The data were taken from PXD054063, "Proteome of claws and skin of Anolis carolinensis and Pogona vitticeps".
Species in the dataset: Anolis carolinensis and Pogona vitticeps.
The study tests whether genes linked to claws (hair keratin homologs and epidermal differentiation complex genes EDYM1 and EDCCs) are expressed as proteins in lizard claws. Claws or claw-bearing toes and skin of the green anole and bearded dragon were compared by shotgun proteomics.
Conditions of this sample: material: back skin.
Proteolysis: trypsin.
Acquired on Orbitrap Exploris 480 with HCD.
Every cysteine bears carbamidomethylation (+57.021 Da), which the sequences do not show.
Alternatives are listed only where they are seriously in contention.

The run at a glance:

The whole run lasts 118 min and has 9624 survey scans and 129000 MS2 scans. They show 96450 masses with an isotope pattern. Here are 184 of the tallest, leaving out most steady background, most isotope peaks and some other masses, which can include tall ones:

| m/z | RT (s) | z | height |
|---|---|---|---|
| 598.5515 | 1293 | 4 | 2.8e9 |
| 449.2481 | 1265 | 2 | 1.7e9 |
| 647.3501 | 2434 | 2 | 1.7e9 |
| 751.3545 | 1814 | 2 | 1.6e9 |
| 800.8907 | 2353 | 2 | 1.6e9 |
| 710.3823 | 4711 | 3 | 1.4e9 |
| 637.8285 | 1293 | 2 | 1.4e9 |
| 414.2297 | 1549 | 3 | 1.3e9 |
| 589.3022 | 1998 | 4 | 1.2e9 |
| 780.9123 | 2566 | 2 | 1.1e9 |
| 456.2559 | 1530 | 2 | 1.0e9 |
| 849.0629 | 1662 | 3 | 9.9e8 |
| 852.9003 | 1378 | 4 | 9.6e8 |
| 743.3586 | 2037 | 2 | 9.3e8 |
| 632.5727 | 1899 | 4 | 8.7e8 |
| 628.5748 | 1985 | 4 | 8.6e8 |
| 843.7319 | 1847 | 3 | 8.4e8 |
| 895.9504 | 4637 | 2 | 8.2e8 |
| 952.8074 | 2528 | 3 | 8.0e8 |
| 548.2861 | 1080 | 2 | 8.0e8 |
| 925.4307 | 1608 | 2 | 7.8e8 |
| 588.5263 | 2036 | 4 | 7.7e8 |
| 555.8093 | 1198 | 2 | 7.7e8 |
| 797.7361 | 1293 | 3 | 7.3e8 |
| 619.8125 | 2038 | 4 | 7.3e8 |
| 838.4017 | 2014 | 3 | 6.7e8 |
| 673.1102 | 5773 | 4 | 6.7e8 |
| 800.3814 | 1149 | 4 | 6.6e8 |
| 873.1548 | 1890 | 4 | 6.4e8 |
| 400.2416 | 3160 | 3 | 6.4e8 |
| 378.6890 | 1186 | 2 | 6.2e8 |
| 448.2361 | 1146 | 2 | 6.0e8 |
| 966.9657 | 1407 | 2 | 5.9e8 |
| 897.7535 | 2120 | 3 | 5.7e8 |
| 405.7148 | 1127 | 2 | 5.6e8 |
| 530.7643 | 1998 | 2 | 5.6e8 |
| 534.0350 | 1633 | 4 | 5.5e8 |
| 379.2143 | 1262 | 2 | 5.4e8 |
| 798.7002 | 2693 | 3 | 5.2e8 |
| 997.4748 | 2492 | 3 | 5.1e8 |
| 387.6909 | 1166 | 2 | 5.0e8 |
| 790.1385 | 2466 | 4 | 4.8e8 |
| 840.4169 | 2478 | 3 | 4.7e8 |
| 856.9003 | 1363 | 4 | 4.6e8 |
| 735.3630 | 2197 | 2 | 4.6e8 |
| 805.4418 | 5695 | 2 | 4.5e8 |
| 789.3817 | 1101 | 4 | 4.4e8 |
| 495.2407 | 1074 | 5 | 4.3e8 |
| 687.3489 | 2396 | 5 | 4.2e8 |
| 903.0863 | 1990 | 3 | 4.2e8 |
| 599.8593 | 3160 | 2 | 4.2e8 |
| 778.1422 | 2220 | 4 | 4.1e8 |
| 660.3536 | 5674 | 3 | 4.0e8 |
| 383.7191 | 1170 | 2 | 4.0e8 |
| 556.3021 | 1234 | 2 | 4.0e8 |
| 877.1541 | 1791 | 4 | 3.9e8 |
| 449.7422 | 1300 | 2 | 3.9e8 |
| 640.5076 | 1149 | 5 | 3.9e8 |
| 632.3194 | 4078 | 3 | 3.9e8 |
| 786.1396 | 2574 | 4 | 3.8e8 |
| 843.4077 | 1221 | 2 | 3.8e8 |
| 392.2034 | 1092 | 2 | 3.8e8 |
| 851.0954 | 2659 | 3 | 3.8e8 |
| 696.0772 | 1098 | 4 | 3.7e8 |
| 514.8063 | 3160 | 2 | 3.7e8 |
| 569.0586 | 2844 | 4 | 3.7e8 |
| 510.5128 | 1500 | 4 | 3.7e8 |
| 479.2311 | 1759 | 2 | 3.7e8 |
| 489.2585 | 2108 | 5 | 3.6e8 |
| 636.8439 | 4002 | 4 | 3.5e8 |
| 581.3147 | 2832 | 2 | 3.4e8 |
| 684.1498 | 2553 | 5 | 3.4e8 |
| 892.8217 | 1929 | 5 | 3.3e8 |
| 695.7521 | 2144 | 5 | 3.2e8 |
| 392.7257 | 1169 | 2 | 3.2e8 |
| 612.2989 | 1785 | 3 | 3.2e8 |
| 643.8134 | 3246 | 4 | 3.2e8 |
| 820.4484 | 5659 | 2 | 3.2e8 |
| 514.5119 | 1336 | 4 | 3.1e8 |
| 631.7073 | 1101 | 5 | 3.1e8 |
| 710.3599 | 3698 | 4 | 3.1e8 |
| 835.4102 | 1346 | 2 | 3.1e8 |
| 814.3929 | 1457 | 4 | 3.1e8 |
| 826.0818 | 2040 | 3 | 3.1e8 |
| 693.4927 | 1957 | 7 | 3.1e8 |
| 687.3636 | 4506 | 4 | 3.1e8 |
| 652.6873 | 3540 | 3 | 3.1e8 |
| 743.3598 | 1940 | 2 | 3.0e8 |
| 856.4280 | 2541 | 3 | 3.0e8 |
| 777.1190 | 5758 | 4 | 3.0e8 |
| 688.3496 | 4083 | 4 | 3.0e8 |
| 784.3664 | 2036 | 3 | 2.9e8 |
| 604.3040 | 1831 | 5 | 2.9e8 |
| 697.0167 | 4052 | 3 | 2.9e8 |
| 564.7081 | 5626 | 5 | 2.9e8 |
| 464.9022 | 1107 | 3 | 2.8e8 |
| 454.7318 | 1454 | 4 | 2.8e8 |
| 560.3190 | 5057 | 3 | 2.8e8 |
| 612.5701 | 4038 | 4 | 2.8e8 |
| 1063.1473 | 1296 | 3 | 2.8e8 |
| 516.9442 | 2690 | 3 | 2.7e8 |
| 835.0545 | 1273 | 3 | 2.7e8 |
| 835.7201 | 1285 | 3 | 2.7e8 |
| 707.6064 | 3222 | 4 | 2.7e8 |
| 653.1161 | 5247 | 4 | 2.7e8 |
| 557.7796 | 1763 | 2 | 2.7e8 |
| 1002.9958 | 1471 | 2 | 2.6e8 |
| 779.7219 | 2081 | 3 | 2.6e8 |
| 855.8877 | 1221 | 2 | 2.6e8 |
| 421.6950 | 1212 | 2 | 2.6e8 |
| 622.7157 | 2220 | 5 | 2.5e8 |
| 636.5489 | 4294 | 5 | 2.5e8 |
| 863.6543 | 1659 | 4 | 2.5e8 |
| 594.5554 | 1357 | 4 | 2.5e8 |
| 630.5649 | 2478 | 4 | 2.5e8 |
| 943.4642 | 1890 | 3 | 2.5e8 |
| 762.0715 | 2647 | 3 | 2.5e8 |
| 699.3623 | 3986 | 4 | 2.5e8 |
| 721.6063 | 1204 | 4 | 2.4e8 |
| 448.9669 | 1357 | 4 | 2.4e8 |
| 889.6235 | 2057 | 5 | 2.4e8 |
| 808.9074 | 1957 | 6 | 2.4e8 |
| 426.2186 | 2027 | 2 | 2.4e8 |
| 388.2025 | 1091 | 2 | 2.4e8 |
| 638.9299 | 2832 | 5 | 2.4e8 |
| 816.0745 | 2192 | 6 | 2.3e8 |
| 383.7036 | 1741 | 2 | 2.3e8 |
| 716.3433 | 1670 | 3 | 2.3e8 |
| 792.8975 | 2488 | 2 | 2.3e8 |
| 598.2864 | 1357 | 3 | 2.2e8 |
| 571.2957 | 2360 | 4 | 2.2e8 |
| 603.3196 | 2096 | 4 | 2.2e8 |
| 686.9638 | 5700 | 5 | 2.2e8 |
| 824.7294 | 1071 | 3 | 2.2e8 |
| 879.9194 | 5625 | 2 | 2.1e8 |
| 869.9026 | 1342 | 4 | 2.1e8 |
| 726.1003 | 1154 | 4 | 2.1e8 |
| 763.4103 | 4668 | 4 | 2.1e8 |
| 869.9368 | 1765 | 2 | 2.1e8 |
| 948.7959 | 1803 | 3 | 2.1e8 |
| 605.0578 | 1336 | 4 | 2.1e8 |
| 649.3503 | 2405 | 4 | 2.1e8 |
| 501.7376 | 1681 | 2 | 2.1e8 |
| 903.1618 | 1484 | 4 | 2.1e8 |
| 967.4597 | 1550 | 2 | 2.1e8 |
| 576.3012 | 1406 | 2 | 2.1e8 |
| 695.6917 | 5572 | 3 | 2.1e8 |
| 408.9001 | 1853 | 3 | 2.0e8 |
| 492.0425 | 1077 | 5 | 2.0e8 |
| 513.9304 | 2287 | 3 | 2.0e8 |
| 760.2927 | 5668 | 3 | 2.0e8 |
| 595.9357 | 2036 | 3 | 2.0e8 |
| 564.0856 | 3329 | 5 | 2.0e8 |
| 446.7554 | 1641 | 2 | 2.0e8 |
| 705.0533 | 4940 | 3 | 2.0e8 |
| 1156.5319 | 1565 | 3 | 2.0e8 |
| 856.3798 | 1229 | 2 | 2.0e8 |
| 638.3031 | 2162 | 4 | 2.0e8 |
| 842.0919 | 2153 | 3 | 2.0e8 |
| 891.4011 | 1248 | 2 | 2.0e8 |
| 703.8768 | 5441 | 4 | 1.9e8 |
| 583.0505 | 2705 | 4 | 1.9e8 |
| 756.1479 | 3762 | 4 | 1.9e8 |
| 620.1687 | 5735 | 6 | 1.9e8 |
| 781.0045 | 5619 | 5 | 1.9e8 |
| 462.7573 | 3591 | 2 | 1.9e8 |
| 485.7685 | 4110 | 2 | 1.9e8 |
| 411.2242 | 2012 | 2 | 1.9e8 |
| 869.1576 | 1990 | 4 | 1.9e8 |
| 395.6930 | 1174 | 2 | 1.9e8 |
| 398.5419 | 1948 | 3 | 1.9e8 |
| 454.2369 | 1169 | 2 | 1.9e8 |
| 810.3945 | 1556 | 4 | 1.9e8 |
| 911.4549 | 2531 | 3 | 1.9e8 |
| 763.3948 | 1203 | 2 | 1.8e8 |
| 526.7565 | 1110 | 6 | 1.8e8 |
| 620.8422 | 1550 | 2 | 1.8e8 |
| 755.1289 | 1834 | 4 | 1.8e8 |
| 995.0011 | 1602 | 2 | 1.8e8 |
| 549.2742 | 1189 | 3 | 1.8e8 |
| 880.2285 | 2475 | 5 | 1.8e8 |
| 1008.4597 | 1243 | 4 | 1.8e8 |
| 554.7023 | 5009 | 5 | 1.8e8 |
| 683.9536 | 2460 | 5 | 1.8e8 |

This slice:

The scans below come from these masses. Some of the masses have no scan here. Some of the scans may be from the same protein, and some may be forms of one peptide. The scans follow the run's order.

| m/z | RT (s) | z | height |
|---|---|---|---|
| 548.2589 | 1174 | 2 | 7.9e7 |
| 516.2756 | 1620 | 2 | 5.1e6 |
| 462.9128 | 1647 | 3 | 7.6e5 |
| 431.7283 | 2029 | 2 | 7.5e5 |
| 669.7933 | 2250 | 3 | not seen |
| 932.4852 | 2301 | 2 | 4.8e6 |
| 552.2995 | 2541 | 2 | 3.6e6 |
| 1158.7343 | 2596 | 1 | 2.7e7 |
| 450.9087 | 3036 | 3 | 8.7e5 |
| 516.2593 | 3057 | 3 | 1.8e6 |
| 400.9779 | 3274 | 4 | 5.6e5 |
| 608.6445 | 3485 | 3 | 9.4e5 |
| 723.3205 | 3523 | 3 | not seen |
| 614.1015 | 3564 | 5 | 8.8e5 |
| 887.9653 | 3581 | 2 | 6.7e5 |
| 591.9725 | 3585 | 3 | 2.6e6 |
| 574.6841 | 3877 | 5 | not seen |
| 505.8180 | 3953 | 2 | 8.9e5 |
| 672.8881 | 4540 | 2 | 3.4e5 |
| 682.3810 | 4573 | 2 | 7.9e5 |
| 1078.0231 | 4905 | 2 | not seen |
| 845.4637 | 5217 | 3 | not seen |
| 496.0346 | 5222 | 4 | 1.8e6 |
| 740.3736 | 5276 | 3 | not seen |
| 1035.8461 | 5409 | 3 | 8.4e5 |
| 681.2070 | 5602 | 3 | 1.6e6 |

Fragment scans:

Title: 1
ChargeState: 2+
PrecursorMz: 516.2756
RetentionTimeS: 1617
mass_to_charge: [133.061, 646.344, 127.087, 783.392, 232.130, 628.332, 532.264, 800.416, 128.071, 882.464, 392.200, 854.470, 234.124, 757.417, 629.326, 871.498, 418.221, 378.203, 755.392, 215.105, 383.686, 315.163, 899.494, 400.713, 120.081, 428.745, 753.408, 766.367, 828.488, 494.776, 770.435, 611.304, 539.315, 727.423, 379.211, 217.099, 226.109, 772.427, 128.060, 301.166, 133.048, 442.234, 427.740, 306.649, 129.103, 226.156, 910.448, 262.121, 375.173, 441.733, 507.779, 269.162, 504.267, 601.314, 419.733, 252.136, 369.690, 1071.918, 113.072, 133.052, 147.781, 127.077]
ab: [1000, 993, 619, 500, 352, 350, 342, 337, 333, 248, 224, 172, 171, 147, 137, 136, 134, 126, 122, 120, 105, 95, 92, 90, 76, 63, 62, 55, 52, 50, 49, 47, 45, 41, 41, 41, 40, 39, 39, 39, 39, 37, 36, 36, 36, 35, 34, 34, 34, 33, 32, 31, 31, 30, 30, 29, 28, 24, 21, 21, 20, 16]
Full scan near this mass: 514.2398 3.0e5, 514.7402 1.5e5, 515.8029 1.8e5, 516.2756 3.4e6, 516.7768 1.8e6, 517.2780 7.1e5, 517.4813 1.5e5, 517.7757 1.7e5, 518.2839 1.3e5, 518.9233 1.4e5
Ion assignments:
120.081: immonium F
133.061: y1
215.105: y2-NH3
232.130: y2
234.124: a2
262.121: b2
269.162: int. PK(carb)
306.649: b5-NH3^2+
315.163: b5^2+
392.200: b6-NH3^2+
400.713: b6^2+
418.221: b3
441.733: b7-NH3^2+
442.234: b7-NH3^2+ isotope
504.267: a4
532.264: b4
611.304: b5-H2O
629.326: b5
753.408: y6-NH3
770.435: y6
772.427: a6
783.392: b6-NH3
800.416: b6
871.498: a7
882.464: b7-NH3
899.494: b7
Best candidate: NFRNPK(carb)VN
Reliability: fairly high
From: phosphopyruvate hydratase (LOC110073260, A0A6J0SSP7)

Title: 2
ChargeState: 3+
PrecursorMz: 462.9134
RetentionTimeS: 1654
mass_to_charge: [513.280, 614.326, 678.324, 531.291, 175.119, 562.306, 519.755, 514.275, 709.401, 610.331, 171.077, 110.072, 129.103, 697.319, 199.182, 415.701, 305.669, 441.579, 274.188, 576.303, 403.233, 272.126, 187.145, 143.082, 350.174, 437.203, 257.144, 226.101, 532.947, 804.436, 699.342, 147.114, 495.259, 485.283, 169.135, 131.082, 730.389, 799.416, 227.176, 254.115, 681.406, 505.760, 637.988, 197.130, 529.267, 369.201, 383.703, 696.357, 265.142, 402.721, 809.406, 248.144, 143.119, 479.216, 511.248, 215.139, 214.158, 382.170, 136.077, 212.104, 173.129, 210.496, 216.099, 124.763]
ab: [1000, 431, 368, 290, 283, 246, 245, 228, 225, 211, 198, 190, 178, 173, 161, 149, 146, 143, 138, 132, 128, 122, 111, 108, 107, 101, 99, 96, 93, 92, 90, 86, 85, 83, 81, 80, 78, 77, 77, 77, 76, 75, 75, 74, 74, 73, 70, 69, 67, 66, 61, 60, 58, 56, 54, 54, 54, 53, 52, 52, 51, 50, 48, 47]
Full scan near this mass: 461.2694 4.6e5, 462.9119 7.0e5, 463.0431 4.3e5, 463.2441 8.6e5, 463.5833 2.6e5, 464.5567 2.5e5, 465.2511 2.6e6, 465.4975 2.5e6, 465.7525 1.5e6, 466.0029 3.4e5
Ion assignments:
136.077: b2^2+
175.119: y1
257.144: b4^2+
274.188: y2
305.669: b5^2+
403.233: y3
441.579: prec-CH4SO^3+
485.283: a4
513.280: b4
531.291: y4
610.331: b5
614.326: y5-CH4SO
678.324: y5
681.406: a6
709.401: b6
Best candidate: NRLEPVM(ox)QEVR
Reliability: high
From: Apolipoprotein A-I (APOA1, A0A6J0TLI1)

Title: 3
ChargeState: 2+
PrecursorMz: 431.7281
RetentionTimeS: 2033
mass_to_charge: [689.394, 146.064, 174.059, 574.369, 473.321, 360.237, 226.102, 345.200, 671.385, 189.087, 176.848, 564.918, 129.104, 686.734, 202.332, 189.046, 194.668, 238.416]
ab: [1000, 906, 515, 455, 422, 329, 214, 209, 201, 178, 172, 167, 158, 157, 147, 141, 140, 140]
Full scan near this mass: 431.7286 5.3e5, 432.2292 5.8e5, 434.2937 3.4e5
Ion assignments:
129.104: y1-H2O
146.064: a1
174.059: b1
345.200: y6^2+
360.237: y3
473.321: y4
574.369: y5
671.385: y6-H2O
689.394: y6
Best candidate: (ac)-MDTLGRK
Reliability: high
From: Actin-related protein 2 (ACTR2, A0A6J0UFU7)

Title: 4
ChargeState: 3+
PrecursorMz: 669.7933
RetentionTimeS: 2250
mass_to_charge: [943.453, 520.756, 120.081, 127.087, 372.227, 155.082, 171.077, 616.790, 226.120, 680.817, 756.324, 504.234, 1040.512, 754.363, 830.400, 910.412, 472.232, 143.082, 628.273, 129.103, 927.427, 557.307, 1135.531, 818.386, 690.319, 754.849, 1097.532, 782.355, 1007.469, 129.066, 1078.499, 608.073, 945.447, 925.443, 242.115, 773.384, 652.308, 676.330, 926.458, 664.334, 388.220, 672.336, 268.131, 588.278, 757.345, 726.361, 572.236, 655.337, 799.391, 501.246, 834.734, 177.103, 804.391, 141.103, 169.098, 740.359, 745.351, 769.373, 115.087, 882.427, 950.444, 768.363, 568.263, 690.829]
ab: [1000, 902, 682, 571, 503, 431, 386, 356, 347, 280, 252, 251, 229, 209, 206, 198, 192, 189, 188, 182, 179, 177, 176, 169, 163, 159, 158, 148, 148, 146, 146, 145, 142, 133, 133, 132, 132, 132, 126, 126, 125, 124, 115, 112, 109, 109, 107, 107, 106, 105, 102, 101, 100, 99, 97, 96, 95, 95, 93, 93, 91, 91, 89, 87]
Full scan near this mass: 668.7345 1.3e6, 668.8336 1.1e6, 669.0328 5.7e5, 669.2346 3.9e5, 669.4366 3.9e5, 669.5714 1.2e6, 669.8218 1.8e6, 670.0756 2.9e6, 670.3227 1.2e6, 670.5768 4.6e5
Ion assignments: none made
Best candidate: no peptide assigned

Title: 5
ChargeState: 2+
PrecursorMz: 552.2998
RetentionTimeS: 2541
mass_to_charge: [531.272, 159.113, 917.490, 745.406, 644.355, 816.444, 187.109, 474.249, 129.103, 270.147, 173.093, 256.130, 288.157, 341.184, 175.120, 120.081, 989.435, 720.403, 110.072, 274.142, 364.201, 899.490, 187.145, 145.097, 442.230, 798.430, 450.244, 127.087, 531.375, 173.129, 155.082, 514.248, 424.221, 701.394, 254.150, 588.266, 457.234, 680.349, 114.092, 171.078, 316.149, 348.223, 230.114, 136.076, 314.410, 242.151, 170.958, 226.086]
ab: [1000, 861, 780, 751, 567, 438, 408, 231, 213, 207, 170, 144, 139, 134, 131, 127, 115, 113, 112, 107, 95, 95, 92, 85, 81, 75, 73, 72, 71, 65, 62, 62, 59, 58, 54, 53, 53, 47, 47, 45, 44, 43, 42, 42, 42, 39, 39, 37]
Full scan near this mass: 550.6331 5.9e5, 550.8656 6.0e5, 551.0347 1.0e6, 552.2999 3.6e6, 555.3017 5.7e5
Ion assignments:
127.087: int. GP-CO
145.097: int. TA-CO
155.082: int. GP
159.113: a2
173.093: int. TA
175.120: y1
187.109: b2
256.130: int. TAT-H2O
270.147: b3-H2O
274.142: int. TAT
288.157: b3
341.184: b4-H2O
364.201: y7-H2O^2+
442.230: b5-H2O
450.244: y9-H2O^2+
474.249: y4
514.248: y5-NH3
531.272: y5
644.355: y6
745.406: y7
798.430: y8-H2O
816.444: y8
917.490: y9
Best candidate: SVTATIGPMAR
Reliability: high
From: Vitamin D3 hydroxylase-associated protein-like isoform X1 (LOC110071700, A0ABM5G7Q7)

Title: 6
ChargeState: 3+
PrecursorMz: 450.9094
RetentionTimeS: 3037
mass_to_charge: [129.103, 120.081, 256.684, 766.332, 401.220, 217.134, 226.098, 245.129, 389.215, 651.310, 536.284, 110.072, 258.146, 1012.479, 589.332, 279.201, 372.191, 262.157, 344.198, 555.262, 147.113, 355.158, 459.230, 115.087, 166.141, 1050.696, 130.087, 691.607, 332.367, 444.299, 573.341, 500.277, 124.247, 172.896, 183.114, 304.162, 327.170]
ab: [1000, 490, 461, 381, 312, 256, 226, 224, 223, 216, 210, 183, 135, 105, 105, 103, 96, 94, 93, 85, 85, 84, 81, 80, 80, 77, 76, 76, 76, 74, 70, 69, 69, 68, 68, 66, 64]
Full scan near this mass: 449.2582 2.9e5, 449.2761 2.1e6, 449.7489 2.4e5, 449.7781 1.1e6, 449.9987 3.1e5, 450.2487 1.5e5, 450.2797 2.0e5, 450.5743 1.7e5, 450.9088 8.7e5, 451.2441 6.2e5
Ion assignments:
120.081: immonium F
129.103: y1-H2O
130.087: y1-NH3
147.113: y1
258.146: y2-NH3
344.198: int. PFV
372.191: y3-NH3
389.215: y3
536.284: y4
651.310: y5
766.332: y6
1012.479: y8
Best candidate: IKPFVDDFNQK
Reliability: high
From: Apolipoprotein A-I (APOA1, A0A6J0TLI1)

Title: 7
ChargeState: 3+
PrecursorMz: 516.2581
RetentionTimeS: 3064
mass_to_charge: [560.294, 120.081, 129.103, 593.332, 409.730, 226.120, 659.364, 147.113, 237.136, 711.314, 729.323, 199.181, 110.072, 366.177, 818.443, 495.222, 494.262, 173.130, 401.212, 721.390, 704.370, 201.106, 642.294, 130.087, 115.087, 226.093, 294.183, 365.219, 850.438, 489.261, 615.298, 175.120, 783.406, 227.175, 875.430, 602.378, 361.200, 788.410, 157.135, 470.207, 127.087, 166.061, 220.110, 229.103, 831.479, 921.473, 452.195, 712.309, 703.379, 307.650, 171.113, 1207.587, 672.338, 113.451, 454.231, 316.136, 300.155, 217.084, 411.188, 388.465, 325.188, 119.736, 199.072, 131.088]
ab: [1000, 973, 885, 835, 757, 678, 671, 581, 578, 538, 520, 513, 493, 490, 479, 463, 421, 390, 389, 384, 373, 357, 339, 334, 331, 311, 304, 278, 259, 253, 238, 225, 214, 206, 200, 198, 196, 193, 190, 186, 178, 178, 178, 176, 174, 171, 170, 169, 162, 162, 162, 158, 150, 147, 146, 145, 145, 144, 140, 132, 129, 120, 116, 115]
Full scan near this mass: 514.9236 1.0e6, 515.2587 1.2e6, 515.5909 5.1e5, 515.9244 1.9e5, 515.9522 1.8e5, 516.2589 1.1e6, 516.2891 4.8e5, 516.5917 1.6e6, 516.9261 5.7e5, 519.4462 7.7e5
Ion assignments:
110.072: immonium H
120.081: immonium F
129.103: y1-H2O
130.087: y1-NH3
147.113: y1
226.120: int. PQ
237.136: b2
294.183: y2
300.155: int. VEA
325.188: int. PQV
361.200: y6^2+
365.219: y3
366.177: b3
401.212: y7-NH3^2+
409.730: y7^2+
454.231: int. PQVE
494.262: y4
495.222: b4
593.332: y5
642.294: b5
672.338: int. PQVEAF
703.379: y6-H2O
704.370: y6-NH3
711.314: b6-H2O
721.390: y6
729.323: b6
818.443: y7
Best candidate: VHEEFSPQVEAFK
Reliability: high
From: Apolipoprotein A-I (APOA1, A0A6J0TLI1)

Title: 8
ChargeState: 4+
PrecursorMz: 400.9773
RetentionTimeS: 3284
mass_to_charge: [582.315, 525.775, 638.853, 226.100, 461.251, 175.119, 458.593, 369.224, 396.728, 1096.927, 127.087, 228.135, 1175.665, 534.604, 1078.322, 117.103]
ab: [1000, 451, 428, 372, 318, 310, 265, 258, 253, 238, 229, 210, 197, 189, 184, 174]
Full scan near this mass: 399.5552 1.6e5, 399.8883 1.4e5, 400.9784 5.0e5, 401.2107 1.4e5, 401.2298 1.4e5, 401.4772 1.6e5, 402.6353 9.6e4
Ion assignments:
175.119: y1
228.135: b2
396.728: y6^2+
458.593: y11^3+
461.251: y7^2+
525.775: y8^2+
582.315: y9^2+
638.853: y10^2+
Best candidate: VQPLLEEARDKFR
Reliability: high
From: Apolipoprotein A-I (APOA1, A0A6J0TLI1)

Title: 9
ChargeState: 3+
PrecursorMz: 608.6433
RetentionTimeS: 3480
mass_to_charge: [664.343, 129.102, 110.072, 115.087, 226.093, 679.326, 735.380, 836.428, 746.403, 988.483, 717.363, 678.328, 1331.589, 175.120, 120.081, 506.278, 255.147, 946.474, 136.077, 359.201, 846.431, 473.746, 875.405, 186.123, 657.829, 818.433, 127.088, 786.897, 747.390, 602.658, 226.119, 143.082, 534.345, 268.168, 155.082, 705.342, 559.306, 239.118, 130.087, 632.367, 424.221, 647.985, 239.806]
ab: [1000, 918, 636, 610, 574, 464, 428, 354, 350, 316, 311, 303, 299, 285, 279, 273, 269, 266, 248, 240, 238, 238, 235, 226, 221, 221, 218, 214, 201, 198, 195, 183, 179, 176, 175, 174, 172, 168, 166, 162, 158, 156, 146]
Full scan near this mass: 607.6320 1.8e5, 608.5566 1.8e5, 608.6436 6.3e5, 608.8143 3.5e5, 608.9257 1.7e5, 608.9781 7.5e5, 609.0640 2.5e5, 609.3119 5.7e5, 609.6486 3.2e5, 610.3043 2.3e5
Ion assignments:
110.072: immonium H
115.087: a2
120.081: immonium F
136.077: immonium Y
143.082: b2
175.120: y1
255.147: y2-NH3
359.201: y3
506.278: y4
664.343: y6
717.363: y7-H2O
735.380: y7
836.428: y8
875.405: b8
988.483: b9
Best candidate: AAMVTHTYLTAGTFSPR
Reliability: high
From: Melanocyte protein PMEL isoform X1 (PMEL, A0A6J0SU53)

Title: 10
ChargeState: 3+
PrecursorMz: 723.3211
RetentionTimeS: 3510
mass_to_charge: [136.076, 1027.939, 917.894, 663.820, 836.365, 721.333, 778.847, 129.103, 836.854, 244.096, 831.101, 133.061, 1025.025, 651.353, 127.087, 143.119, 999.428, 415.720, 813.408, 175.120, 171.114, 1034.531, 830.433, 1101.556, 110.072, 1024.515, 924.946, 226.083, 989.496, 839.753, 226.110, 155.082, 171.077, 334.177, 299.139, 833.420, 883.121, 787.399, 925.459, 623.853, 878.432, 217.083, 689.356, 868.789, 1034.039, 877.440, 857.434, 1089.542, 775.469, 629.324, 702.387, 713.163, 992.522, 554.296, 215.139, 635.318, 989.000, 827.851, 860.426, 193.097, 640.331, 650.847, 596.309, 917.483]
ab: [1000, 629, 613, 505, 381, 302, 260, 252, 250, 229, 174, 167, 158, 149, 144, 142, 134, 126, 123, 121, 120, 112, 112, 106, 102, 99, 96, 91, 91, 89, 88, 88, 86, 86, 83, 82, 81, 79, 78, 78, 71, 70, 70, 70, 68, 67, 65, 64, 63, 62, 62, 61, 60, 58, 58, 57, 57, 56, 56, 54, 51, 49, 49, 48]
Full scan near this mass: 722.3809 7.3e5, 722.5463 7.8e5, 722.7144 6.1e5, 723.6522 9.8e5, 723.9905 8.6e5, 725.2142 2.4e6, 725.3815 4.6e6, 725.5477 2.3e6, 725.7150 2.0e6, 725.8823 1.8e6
Ion assignments:
136.076: immonium Y
143.119: a2
171.114: b2
175.120: y1
334.177: b3
415.720: y7^2+
629.324: y5-NH3
663.820: y11^2+
721.333: y12^2+
778.847: y13^2+
813.408: y7-NH3
827.851: y14-NH3^2+
830.433: y7
836.365: y14^2+
917.894: y15^2+
999.428: y16^2+
1027.939: y17^2+
Best candidate: IGYYDDDGYFEPSPSMRR
Reliability: high
From: Vitamin D3 hydroxylase-associated protein-like isoform X1 (LOC110071700, A0ABM5G7Q7)

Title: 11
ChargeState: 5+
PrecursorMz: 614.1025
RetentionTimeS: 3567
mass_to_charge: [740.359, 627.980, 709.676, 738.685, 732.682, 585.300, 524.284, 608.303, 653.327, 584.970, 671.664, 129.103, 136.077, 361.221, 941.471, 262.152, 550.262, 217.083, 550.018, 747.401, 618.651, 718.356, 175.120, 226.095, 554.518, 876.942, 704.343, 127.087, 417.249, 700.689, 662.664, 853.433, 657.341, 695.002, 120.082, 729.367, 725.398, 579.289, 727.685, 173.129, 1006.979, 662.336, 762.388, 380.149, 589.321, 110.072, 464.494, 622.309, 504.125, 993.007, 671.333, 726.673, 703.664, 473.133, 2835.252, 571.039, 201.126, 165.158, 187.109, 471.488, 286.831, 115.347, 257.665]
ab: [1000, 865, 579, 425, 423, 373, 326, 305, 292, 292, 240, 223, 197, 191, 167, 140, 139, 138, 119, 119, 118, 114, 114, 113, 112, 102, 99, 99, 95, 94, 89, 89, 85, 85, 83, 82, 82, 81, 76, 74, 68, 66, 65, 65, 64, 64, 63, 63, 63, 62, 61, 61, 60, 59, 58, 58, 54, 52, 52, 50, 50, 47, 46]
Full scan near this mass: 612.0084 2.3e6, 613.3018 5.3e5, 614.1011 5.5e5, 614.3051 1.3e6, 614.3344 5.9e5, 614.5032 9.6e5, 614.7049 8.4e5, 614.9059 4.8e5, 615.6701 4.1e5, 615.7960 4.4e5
Ion assignments:
110.072: immonium H
127.087: b2-NH3^2+
136.077: immonium Y
173.129: int. LS-CO
175.120: y1
187.109: int. VS
201.126: int. LS
217.083: int. SE
262.152: y2
361.221: y3
380.149: int. SEY
524.284: y4
584.970: b15^3+
585.300: b15^3+ isotope
627.980: b16^3+
653.327: y5
671.664: b17^3+
709.676: b18^3+
738.685: b19^3+
740.359: y6
747.401: b12^2+
853.433: y7
876.942: b15^2+
941.471: b16^2+
1006.979: b17^2+
Best candidate: RLSELLRYHTSHSGDEMNSLSEYVSR
Reliability: fairly high
From: Heat shock protein HSP 90-beta (HSP90AB1, A0ABM5FQZ9)

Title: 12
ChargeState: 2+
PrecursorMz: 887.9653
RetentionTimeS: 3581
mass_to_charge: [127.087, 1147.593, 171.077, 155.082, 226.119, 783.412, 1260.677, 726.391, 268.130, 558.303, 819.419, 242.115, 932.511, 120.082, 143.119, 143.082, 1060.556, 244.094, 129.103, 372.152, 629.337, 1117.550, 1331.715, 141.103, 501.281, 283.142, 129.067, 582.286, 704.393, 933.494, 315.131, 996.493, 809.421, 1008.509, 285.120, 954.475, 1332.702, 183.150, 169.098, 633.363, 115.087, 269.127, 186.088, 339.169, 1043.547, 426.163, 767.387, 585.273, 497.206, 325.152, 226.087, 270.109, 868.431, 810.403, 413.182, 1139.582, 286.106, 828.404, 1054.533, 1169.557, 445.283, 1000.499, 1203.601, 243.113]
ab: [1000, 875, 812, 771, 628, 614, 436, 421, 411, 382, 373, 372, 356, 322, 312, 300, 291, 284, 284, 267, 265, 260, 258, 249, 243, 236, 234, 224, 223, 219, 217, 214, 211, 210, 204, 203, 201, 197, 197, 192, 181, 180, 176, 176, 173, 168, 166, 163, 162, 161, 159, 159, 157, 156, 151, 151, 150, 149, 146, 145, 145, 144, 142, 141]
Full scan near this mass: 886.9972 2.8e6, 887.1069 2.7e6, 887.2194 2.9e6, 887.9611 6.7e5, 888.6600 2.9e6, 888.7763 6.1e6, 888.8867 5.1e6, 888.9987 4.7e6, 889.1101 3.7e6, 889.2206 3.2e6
Ion assignments:
129.067: b2
129.103: y1-H2O
244.094: int. GAN(deam)
315.131: b4
426.163: b5-H2O
445.283: y4
497.206: b6-H2O
633.363: y6
704.393: y7
819.419: y8
932.511: y9
1043.547: y10-NH3
1060.556: y10
1147.593: y11
1260.677: y12
1331.715: y13
Best candidate: AGAN(deam)EALSQIDASTLGQK
Reliability: low
Alternative assignments: AGANEALSQIDASTLGQK selected as M+1 (low)
From: Apolipoprotein A-I (APOA1, A0A6J0TLI1)

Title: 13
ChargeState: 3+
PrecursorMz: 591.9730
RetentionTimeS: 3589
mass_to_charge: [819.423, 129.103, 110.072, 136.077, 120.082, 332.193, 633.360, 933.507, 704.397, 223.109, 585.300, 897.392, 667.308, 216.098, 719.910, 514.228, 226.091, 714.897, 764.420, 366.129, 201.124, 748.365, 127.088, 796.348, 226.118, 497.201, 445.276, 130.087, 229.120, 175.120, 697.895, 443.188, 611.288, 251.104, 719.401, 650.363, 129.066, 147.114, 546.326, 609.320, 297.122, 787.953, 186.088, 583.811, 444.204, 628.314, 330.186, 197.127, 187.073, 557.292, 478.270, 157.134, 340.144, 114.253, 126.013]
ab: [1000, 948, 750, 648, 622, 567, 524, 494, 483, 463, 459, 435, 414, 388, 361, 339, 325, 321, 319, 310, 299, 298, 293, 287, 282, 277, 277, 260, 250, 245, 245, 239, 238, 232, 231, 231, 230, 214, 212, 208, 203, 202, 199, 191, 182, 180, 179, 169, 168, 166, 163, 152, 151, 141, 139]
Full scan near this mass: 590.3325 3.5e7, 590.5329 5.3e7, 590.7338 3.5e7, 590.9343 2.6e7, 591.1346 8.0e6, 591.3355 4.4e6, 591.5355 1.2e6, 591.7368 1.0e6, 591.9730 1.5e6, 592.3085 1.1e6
Ion assignments:
129.066: b2
129.103: y1-H2O
130.087: y1-NH3
147.114: y1
297.122: b4-NH3
332.193: y3
443.188: b5
445.276: y4
497.201: b6-NH3
514.228: b6
546.326: y5
633.360: y6
704.397: y7
819.423: y8
Best candidate: AGANEALSQIDASTLGQK
Reliability: high
From: Apolipoprotein A-I (APOA1, A0A6J0TLI1)

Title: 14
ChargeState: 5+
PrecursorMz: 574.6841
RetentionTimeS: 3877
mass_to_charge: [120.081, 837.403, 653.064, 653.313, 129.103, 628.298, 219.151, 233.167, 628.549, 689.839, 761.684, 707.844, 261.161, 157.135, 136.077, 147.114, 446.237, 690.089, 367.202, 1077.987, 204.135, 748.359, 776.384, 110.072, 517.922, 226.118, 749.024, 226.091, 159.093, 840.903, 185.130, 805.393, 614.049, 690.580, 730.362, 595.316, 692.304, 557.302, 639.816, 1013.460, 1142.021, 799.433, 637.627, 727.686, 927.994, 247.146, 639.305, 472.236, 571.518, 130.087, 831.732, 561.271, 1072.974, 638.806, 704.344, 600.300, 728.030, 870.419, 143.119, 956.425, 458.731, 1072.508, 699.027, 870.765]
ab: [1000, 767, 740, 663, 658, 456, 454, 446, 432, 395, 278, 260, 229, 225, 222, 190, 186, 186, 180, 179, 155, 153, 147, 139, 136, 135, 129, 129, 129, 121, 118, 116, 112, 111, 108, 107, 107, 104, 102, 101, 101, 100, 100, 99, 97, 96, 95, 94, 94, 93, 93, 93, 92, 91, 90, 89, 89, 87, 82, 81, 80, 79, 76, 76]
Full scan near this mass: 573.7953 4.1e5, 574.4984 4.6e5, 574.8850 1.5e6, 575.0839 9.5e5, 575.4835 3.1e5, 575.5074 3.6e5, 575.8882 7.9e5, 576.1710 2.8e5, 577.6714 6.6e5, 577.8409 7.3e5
Ion assignments:
110.072: immonium H
120.081: immonium F
129.103: y1-H2O
130.087: y1-NH3
136.077: immonium Y
147.114: y1
204.135: y2
219.151: int. FV-CO
233.167: a2
247.146: int. FV
261.161: b2
367.202: y3
472.236: y11^3+
517.922: y12^3+
595.316: b11^2+
637.627: y15^3+
639.305: y10^2+
707.844: y11^2+
761.684: y18^3+
776.384: y12^2+
837.403: y21^3+
840.903: y13^2+
870.419: y22^3+
1013.460: y16^2+
1077.987: y17^2+
1142.021: y18^2+
Best candidate: LFVGGIKEDTEEHHLRDYFSEYGK
Reliability: high
From: Heterogeneous nuclear ribonucleoproteins A2/B1 isoform X3 (HNRNPA2B1, A0A6J0SJE1)

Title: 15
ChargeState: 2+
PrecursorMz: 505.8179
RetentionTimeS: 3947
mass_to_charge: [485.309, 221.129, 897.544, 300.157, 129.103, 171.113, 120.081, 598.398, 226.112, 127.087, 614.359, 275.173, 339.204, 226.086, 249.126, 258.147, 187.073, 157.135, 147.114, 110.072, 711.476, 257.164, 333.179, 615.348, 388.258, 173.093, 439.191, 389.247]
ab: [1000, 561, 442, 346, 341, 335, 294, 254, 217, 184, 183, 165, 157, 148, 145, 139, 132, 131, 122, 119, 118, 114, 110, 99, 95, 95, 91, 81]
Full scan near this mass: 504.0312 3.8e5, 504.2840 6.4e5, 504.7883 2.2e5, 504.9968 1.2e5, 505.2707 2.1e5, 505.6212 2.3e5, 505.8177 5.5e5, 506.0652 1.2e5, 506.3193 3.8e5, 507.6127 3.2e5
Ion assignments:
129.103: y1-H2O
147.114: y1
171.113: b2
187.073: int. GE
257.164: y2-H2O
258.147: y2-NH3
275.173: y2
300.157: b3
339.204: int. PLQ
388.258: y3
485.309: y4
598.398: y5
711.476: y6
897.544: y8
Best candidate: LGELLPLQK
Reliability: high
From: Vitamin D3 hydroxylase-associated protein-like isoform X1 (LOC110071700, A0ABM5G7Q7)

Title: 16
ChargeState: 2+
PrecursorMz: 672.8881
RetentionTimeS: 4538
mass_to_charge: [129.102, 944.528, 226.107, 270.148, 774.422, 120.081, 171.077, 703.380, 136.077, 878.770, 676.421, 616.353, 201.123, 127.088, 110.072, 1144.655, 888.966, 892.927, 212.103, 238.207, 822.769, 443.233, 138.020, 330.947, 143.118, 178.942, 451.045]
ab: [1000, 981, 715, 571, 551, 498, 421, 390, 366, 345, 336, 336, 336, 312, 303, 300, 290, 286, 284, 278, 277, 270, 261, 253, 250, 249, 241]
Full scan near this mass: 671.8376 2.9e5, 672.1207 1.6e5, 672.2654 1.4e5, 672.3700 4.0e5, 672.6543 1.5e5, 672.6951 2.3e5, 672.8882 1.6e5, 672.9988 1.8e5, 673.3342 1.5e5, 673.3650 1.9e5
Ion assignments:
129.102: y1-H2O
201.123: b2
270.148: b3-H2O
616.353: y6
703.380: y7
774.422: y8
944.528: y10
1144.655: y12
Best candidate: LSSLGLASPIAGMK
Reliability: fairly high
From: Vitamin D3 hydroxylase-associated protein-like isoform X1 (LOC110071700, A0ABM5G7Q7)

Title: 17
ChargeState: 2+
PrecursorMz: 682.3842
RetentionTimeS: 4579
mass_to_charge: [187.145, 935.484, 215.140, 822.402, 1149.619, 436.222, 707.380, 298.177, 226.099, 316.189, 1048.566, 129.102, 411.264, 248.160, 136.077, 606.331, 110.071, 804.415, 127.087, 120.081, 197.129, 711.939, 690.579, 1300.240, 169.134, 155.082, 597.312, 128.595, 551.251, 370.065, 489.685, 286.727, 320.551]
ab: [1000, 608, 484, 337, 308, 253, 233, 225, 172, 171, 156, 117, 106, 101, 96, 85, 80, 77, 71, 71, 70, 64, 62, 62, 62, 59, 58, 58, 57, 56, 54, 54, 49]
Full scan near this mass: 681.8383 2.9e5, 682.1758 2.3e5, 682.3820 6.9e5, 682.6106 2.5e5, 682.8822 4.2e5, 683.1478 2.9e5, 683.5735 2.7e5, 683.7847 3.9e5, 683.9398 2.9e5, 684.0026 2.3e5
Ion assignments:
129.102: y1-H2O
187.145: a2
197.129: b2-H2O
215.140: b2
248.160: y2
298.177: b3-H2O
316.189: b3
411.264: b4-H2O
436.222: y4
606.331: y6
707.380: y7
822.402: y8
935.484: y9
1048.566: y10
1149.619: y11
Best candidate: TLTLLDTGIGMTK
Reliability: low
Alternative assignments: TLTLIDTGIGMTK (low)
From: Heat shock protein HSP 90-beta (HSP90AB1, A0ABM5FQZ9)

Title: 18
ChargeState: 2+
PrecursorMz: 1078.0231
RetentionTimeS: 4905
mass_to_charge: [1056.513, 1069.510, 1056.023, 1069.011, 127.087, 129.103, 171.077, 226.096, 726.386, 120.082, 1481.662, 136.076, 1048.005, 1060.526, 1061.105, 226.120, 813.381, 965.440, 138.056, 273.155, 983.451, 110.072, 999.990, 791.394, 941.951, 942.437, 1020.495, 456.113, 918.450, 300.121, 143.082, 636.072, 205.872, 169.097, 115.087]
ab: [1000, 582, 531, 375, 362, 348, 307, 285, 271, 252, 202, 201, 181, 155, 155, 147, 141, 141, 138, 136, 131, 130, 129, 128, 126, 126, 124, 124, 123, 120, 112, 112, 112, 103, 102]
Ion assignments: none made
Best candidate: unknown

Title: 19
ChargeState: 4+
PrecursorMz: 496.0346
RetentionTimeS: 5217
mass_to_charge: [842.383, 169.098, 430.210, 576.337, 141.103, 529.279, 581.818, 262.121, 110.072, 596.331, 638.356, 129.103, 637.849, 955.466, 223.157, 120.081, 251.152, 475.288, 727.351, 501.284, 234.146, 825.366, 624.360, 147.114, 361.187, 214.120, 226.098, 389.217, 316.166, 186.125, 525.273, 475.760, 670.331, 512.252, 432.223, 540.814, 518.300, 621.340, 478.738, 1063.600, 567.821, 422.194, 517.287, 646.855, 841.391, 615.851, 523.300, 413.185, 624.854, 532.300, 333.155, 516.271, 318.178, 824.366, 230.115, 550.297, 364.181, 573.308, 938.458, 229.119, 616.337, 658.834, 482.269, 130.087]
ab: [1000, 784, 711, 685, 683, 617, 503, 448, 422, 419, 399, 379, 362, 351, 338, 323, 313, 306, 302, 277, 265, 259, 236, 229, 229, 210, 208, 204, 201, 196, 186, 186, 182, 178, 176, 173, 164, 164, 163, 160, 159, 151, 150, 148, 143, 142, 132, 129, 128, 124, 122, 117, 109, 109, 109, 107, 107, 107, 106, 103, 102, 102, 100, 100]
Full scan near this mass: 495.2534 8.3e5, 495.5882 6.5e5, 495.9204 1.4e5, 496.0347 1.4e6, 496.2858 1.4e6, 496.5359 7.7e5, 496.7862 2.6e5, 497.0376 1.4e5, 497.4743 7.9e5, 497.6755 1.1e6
Ion assignments:
110.072: immonium H
129.103: y1-H2O
130.087: y1-NH3
147.114: y1
229.119: b2
230.115: int. TGA
234.146: y2
475.288: y5
475.760: b8^2+
523.300: b9-H2O^2+
532.300: b9^2+
576.337: y6
596.331: b10^2+
637.849: b11-H2O^2+
638.356: b11-H2O^2+ isotope
646.855: b11^2+
1063.600: b9
Best candidate: LDLHLRDSLQTLTGALSK
Reliability: high
From: Apolipoprotein A-I (APOA1, A0A6J0TLI1)

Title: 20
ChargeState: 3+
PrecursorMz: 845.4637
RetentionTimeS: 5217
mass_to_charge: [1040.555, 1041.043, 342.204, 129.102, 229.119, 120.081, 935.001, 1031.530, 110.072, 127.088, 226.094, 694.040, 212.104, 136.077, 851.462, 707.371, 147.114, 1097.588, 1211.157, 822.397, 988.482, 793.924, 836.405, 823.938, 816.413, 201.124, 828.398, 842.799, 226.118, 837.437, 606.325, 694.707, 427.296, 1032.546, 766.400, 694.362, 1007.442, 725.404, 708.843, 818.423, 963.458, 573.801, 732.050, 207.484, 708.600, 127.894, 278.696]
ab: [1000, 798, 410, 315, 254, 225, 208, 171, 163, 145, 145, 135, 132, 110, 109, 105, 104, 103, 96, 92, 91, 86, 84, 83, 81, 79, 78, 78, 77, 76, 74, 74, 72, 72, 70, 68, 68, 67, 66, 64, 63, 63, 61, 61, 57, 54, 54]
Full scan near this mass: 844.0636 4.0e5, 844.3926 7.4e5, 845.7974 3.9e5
Ion assignments:
110.072: immonium H
129.102: y1-H2O
147.114: y1
201.124: a2
212.104: int. PN
229.119: b2
342.204: b3
606.325: y6
707.371: y7
822.397: y8
935.001: y17^2+
1031.530: y10-NH3
1040.555: y19^2+
1211.157: y22^2+
Best candidate: IDIIPNPHDRTLTLIDTGIGMTK
Reliability: fairly high
From: Heat shock protein HSP 90-beta (HSP90AB1, A0ABM5FQZ9)

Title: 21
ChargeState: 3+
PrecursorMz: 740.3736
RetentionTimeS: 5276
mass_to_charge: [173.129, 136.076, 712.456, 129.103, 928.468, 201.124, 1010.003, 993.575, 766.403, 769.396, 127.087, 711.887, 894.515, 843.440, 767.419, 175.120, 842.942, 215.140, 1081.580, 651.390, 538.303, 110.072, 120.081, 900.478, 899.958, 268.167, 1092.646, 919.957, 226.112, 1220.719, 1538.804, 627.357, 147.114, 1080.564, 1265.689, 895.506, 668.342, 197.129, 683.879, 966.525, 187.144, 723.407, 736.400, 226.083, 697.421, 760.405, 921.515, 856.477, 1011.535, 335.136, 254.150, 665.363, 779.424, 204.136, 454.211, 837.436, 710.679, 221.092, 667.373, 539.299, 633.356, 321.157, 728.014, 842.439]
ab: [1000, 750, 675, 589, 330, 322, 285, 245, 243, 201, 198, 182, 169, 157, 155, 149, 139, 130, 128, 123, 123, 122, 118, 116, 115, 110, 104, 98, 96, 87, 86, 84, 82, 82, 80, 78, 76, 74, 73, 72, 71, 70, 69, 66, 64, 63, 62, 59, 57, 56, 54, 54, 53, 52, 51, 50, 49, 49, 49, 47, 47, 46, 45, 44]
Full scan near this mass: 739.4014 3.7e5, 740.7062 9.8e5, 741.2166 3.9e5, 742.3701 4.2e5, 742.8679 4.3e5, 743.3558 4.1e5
Ion assignments:
120.081: immonium F
136.076: immonium Y
173.129: a2
175.120: y1
201.124: b2
221.092: int. YG
321.157: y2-NH3
335.136: int. YGN
538.303: y4
651.390: y5
711.887: y12^2+
760.405: y13-H2O^2+
766.403: y6
769.396: y13^2+
842.942: y14^2+
843.440: y14^2+ isotope
894.515: y7
899.958: y15^2+
919.957: y16-NH3^2+
928.468: y16^2+
993.575: y8
1010.003: y17^2+
1092.646: y9
1220.719: y10
Best candidate: SIYGNFDSDQVVKDISLYR
Reliability: high
From: Platelet glycoprotein 4 (CD36, A0A6J0TF47)

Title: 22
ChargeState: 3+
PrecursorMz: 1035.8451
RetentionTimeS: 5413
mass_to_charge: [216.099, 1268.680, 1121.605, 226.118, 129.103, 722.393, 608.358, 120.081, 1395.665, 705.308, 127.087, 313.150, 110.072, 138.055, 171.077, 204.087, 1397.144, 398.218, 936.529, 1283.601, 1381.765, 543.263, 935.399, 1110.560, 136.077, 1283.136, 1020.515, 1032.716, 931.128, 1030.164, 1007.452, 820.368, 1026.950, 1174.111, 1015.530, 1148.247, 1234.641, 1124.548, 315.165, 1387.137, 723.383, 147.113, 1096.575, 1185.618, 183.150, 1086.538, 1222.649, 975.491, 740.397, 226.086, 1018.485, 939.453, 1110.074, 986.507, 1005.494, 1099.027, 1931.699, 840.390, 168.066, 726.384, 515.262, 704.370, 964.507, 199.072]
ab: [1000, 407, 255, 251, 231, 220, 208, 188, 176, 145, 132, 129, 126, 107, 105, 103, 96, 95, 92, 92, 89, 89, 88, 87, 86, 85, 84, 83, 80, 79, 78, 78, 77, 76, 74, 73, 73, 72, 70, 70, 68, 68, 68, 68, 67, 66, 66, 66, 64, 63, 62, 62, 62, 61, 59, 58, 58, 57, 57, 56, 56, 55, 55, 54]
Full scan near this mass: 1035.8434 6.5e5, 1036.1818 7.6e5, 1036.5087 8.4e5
Ion assignments:
110.072: immonium H
120.081: immonium F
129.103: y1-H2O
136.077: immonium Y
147.113: y1
199.072: b2-NH3
216.099: b2
226.118: int. PQ
313.150: int. PQS
315.165: b3
398.218: y3
543.263: int. PQSMV
608.358: y5
722.393: y6
840.390: b8-NH3
936.529: y8
1121.605: y10
1124.548: y19^2+
1268.680: y11
1283.136: y22^2+
1381.765: y12
1387.137: y24-NH3^2+
1395.665: y24^2+
Best candidate: TNVPQSMVNYDCSNLIFGQTINPLNHK selected as M+1
Reliability: fairly high
From: Vitamin D3 hydroxylase-associated protein-like isoform X1 (LOC110071700, A0ABM5G7Q7)

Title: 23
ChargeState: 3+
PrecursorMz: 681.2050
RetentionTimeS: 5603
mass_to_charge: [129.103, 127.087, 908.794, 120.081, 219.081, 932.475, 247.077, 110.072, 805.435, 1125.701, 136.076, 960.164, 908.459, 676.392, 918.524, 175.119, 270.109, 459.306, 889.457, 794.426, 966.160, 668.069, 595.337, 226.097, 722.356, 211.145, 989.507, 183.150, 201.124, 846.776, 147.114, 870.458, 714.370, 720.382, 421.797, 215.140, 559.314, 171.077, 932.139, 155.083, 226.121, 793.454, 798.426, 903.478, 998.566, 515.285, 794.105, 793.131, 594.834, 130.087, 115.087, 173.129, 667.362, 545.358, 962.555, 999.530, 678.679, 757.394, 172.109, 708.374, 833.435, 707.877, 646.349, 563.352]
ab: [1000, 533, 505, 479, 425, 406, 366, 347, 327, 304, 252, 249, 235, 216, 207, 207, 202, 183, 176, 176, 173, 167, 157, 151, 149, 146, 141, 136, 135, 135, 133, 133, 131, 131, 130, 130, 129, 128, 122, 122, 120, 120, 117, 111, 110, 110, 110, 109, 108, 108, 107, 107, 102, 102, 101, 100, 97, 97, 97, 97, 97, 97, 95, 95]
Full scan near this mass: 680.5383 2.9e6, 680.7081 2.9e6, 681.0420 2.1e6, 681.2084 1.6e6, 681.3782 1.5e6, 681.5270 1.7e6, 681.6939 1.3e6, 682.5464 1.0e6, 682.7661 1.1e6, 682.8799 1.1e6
Ion assignments: none made
Best candidate: no confident match

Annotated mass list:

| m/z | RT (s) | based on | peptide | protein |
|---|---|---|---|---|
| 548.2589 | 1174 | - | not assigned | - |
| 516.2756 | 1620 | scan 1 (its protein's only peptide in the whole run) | NFRNPK(carb)VN | phosphopyruvate hydratase (A0A6J0SSP7) (rests on one peptide) |
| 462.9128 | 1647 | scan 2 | NRLEPVM(ox)QEVR | APOA1 |
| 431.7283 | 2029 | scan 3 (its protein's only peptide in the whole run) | (ac)-MDTLGRK | ACTR2 (rests on one peptide) |
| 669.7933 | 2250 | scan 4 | not assigned | - |
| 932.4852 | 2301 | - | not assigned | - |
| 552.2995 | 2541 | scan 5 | SVTATIGPMAR | Vitamin D3 hydroxylase-associated protein-like isoform X1 (A0ABM5G7Q7) |
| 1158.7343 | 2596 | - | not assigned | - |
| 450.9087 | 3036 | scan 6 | IKPFVDDFNQK | APOA1 |
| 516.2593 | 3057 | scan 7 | VHEEFSPQVEAFK | APOA1 |
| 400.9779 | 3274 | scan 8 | VQPLLEEARDKFR | APOA1 |
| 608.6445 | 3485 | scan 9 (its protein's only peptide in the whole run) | AAMVTHTYLTAGTFSPR | PMEL (rests on one peptide) |
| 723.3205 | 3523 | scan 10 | IGYYDDDGYFEPSPSMRR | Vitamin D3 hydroxylase-associated protein-like isoform X1 (A0ABM5G7Q7) |
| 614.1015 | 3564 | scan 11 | RLSELLRYHTSHSGDEMNSLSEYVSR | HSP90AB1 |
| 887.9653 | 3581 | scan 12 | AGAN(deam)EALSQIDASTLGQK (uncertain) | APOA1 |
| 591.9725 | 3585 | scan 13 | AGANEALSQIDASTLGQK | APOA1 |
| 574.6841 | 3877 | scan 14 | LFVGGIKEDTEEHHLRDYFSEYGK | HNRNPA2B1 |
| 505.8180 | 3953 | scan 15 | LGELLPLQK | Vitamin D3 hydroxylase-associated protein-like isoform X1 (A0ABM5G7Q7) |
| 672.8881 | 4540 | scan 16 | LSSLGLASPIAGMK | Vitamin D3 hydroxylase-associated protein-like isoform X1 (A0ABM5G7Q7) |
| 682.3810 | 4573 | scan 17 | TLTLLDTGIGMTK (I or L uncertain) | HSP90AB1 |
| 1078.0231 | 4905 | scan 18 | not assigned | - |
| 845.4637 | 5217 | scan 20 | IDIIPNPHDRTLTLIDTGIGMTK | HSP90AB1 |
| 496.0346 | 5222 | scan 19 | LDLHLRDSLQTLTGALSK | APOA1 |
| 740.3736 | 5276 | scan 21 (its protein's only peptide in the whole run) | SIYGNFDSDQVVKDISLYR | CD36 (rests on one peptide) |
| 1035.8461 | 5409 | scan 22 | TNVPQSMVNYDCSNLIFGQTINPLNHK selected as M+1 | Vitamin D3 hydroxylase-associated protein-like isoform X1 (A0ABM5G7Q7) |
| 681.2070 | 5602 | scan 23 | not assigned | - |

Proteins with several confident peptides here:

- Scans 2, 6, 7, 8, 12, 13 and 19: 6 peptides of Apolipoprotein A-I (APOA1, A0A6J0TLI1). These scans cover residues 48-96, 121-131, 141-151 and 165-177 of its 278 residues.
- Scans 5, 10, 15, 16 and 22: 5 peptides of Vitamin D3 hydroxylase-associated protein-like isoform X1 (LOC110071700, A0ABM5G7Q7). These scans cover residues 6-14, 193-219, 269-293 and 335-352 of its 588 residues.
- Scans 11, 17 and 20: 3 peptides of Heat shock protein HSP 90-beta (HSP90AB1, A0ABM5FQZ9). These scans cover residues 75-97 and 453-478 of its 727 residues.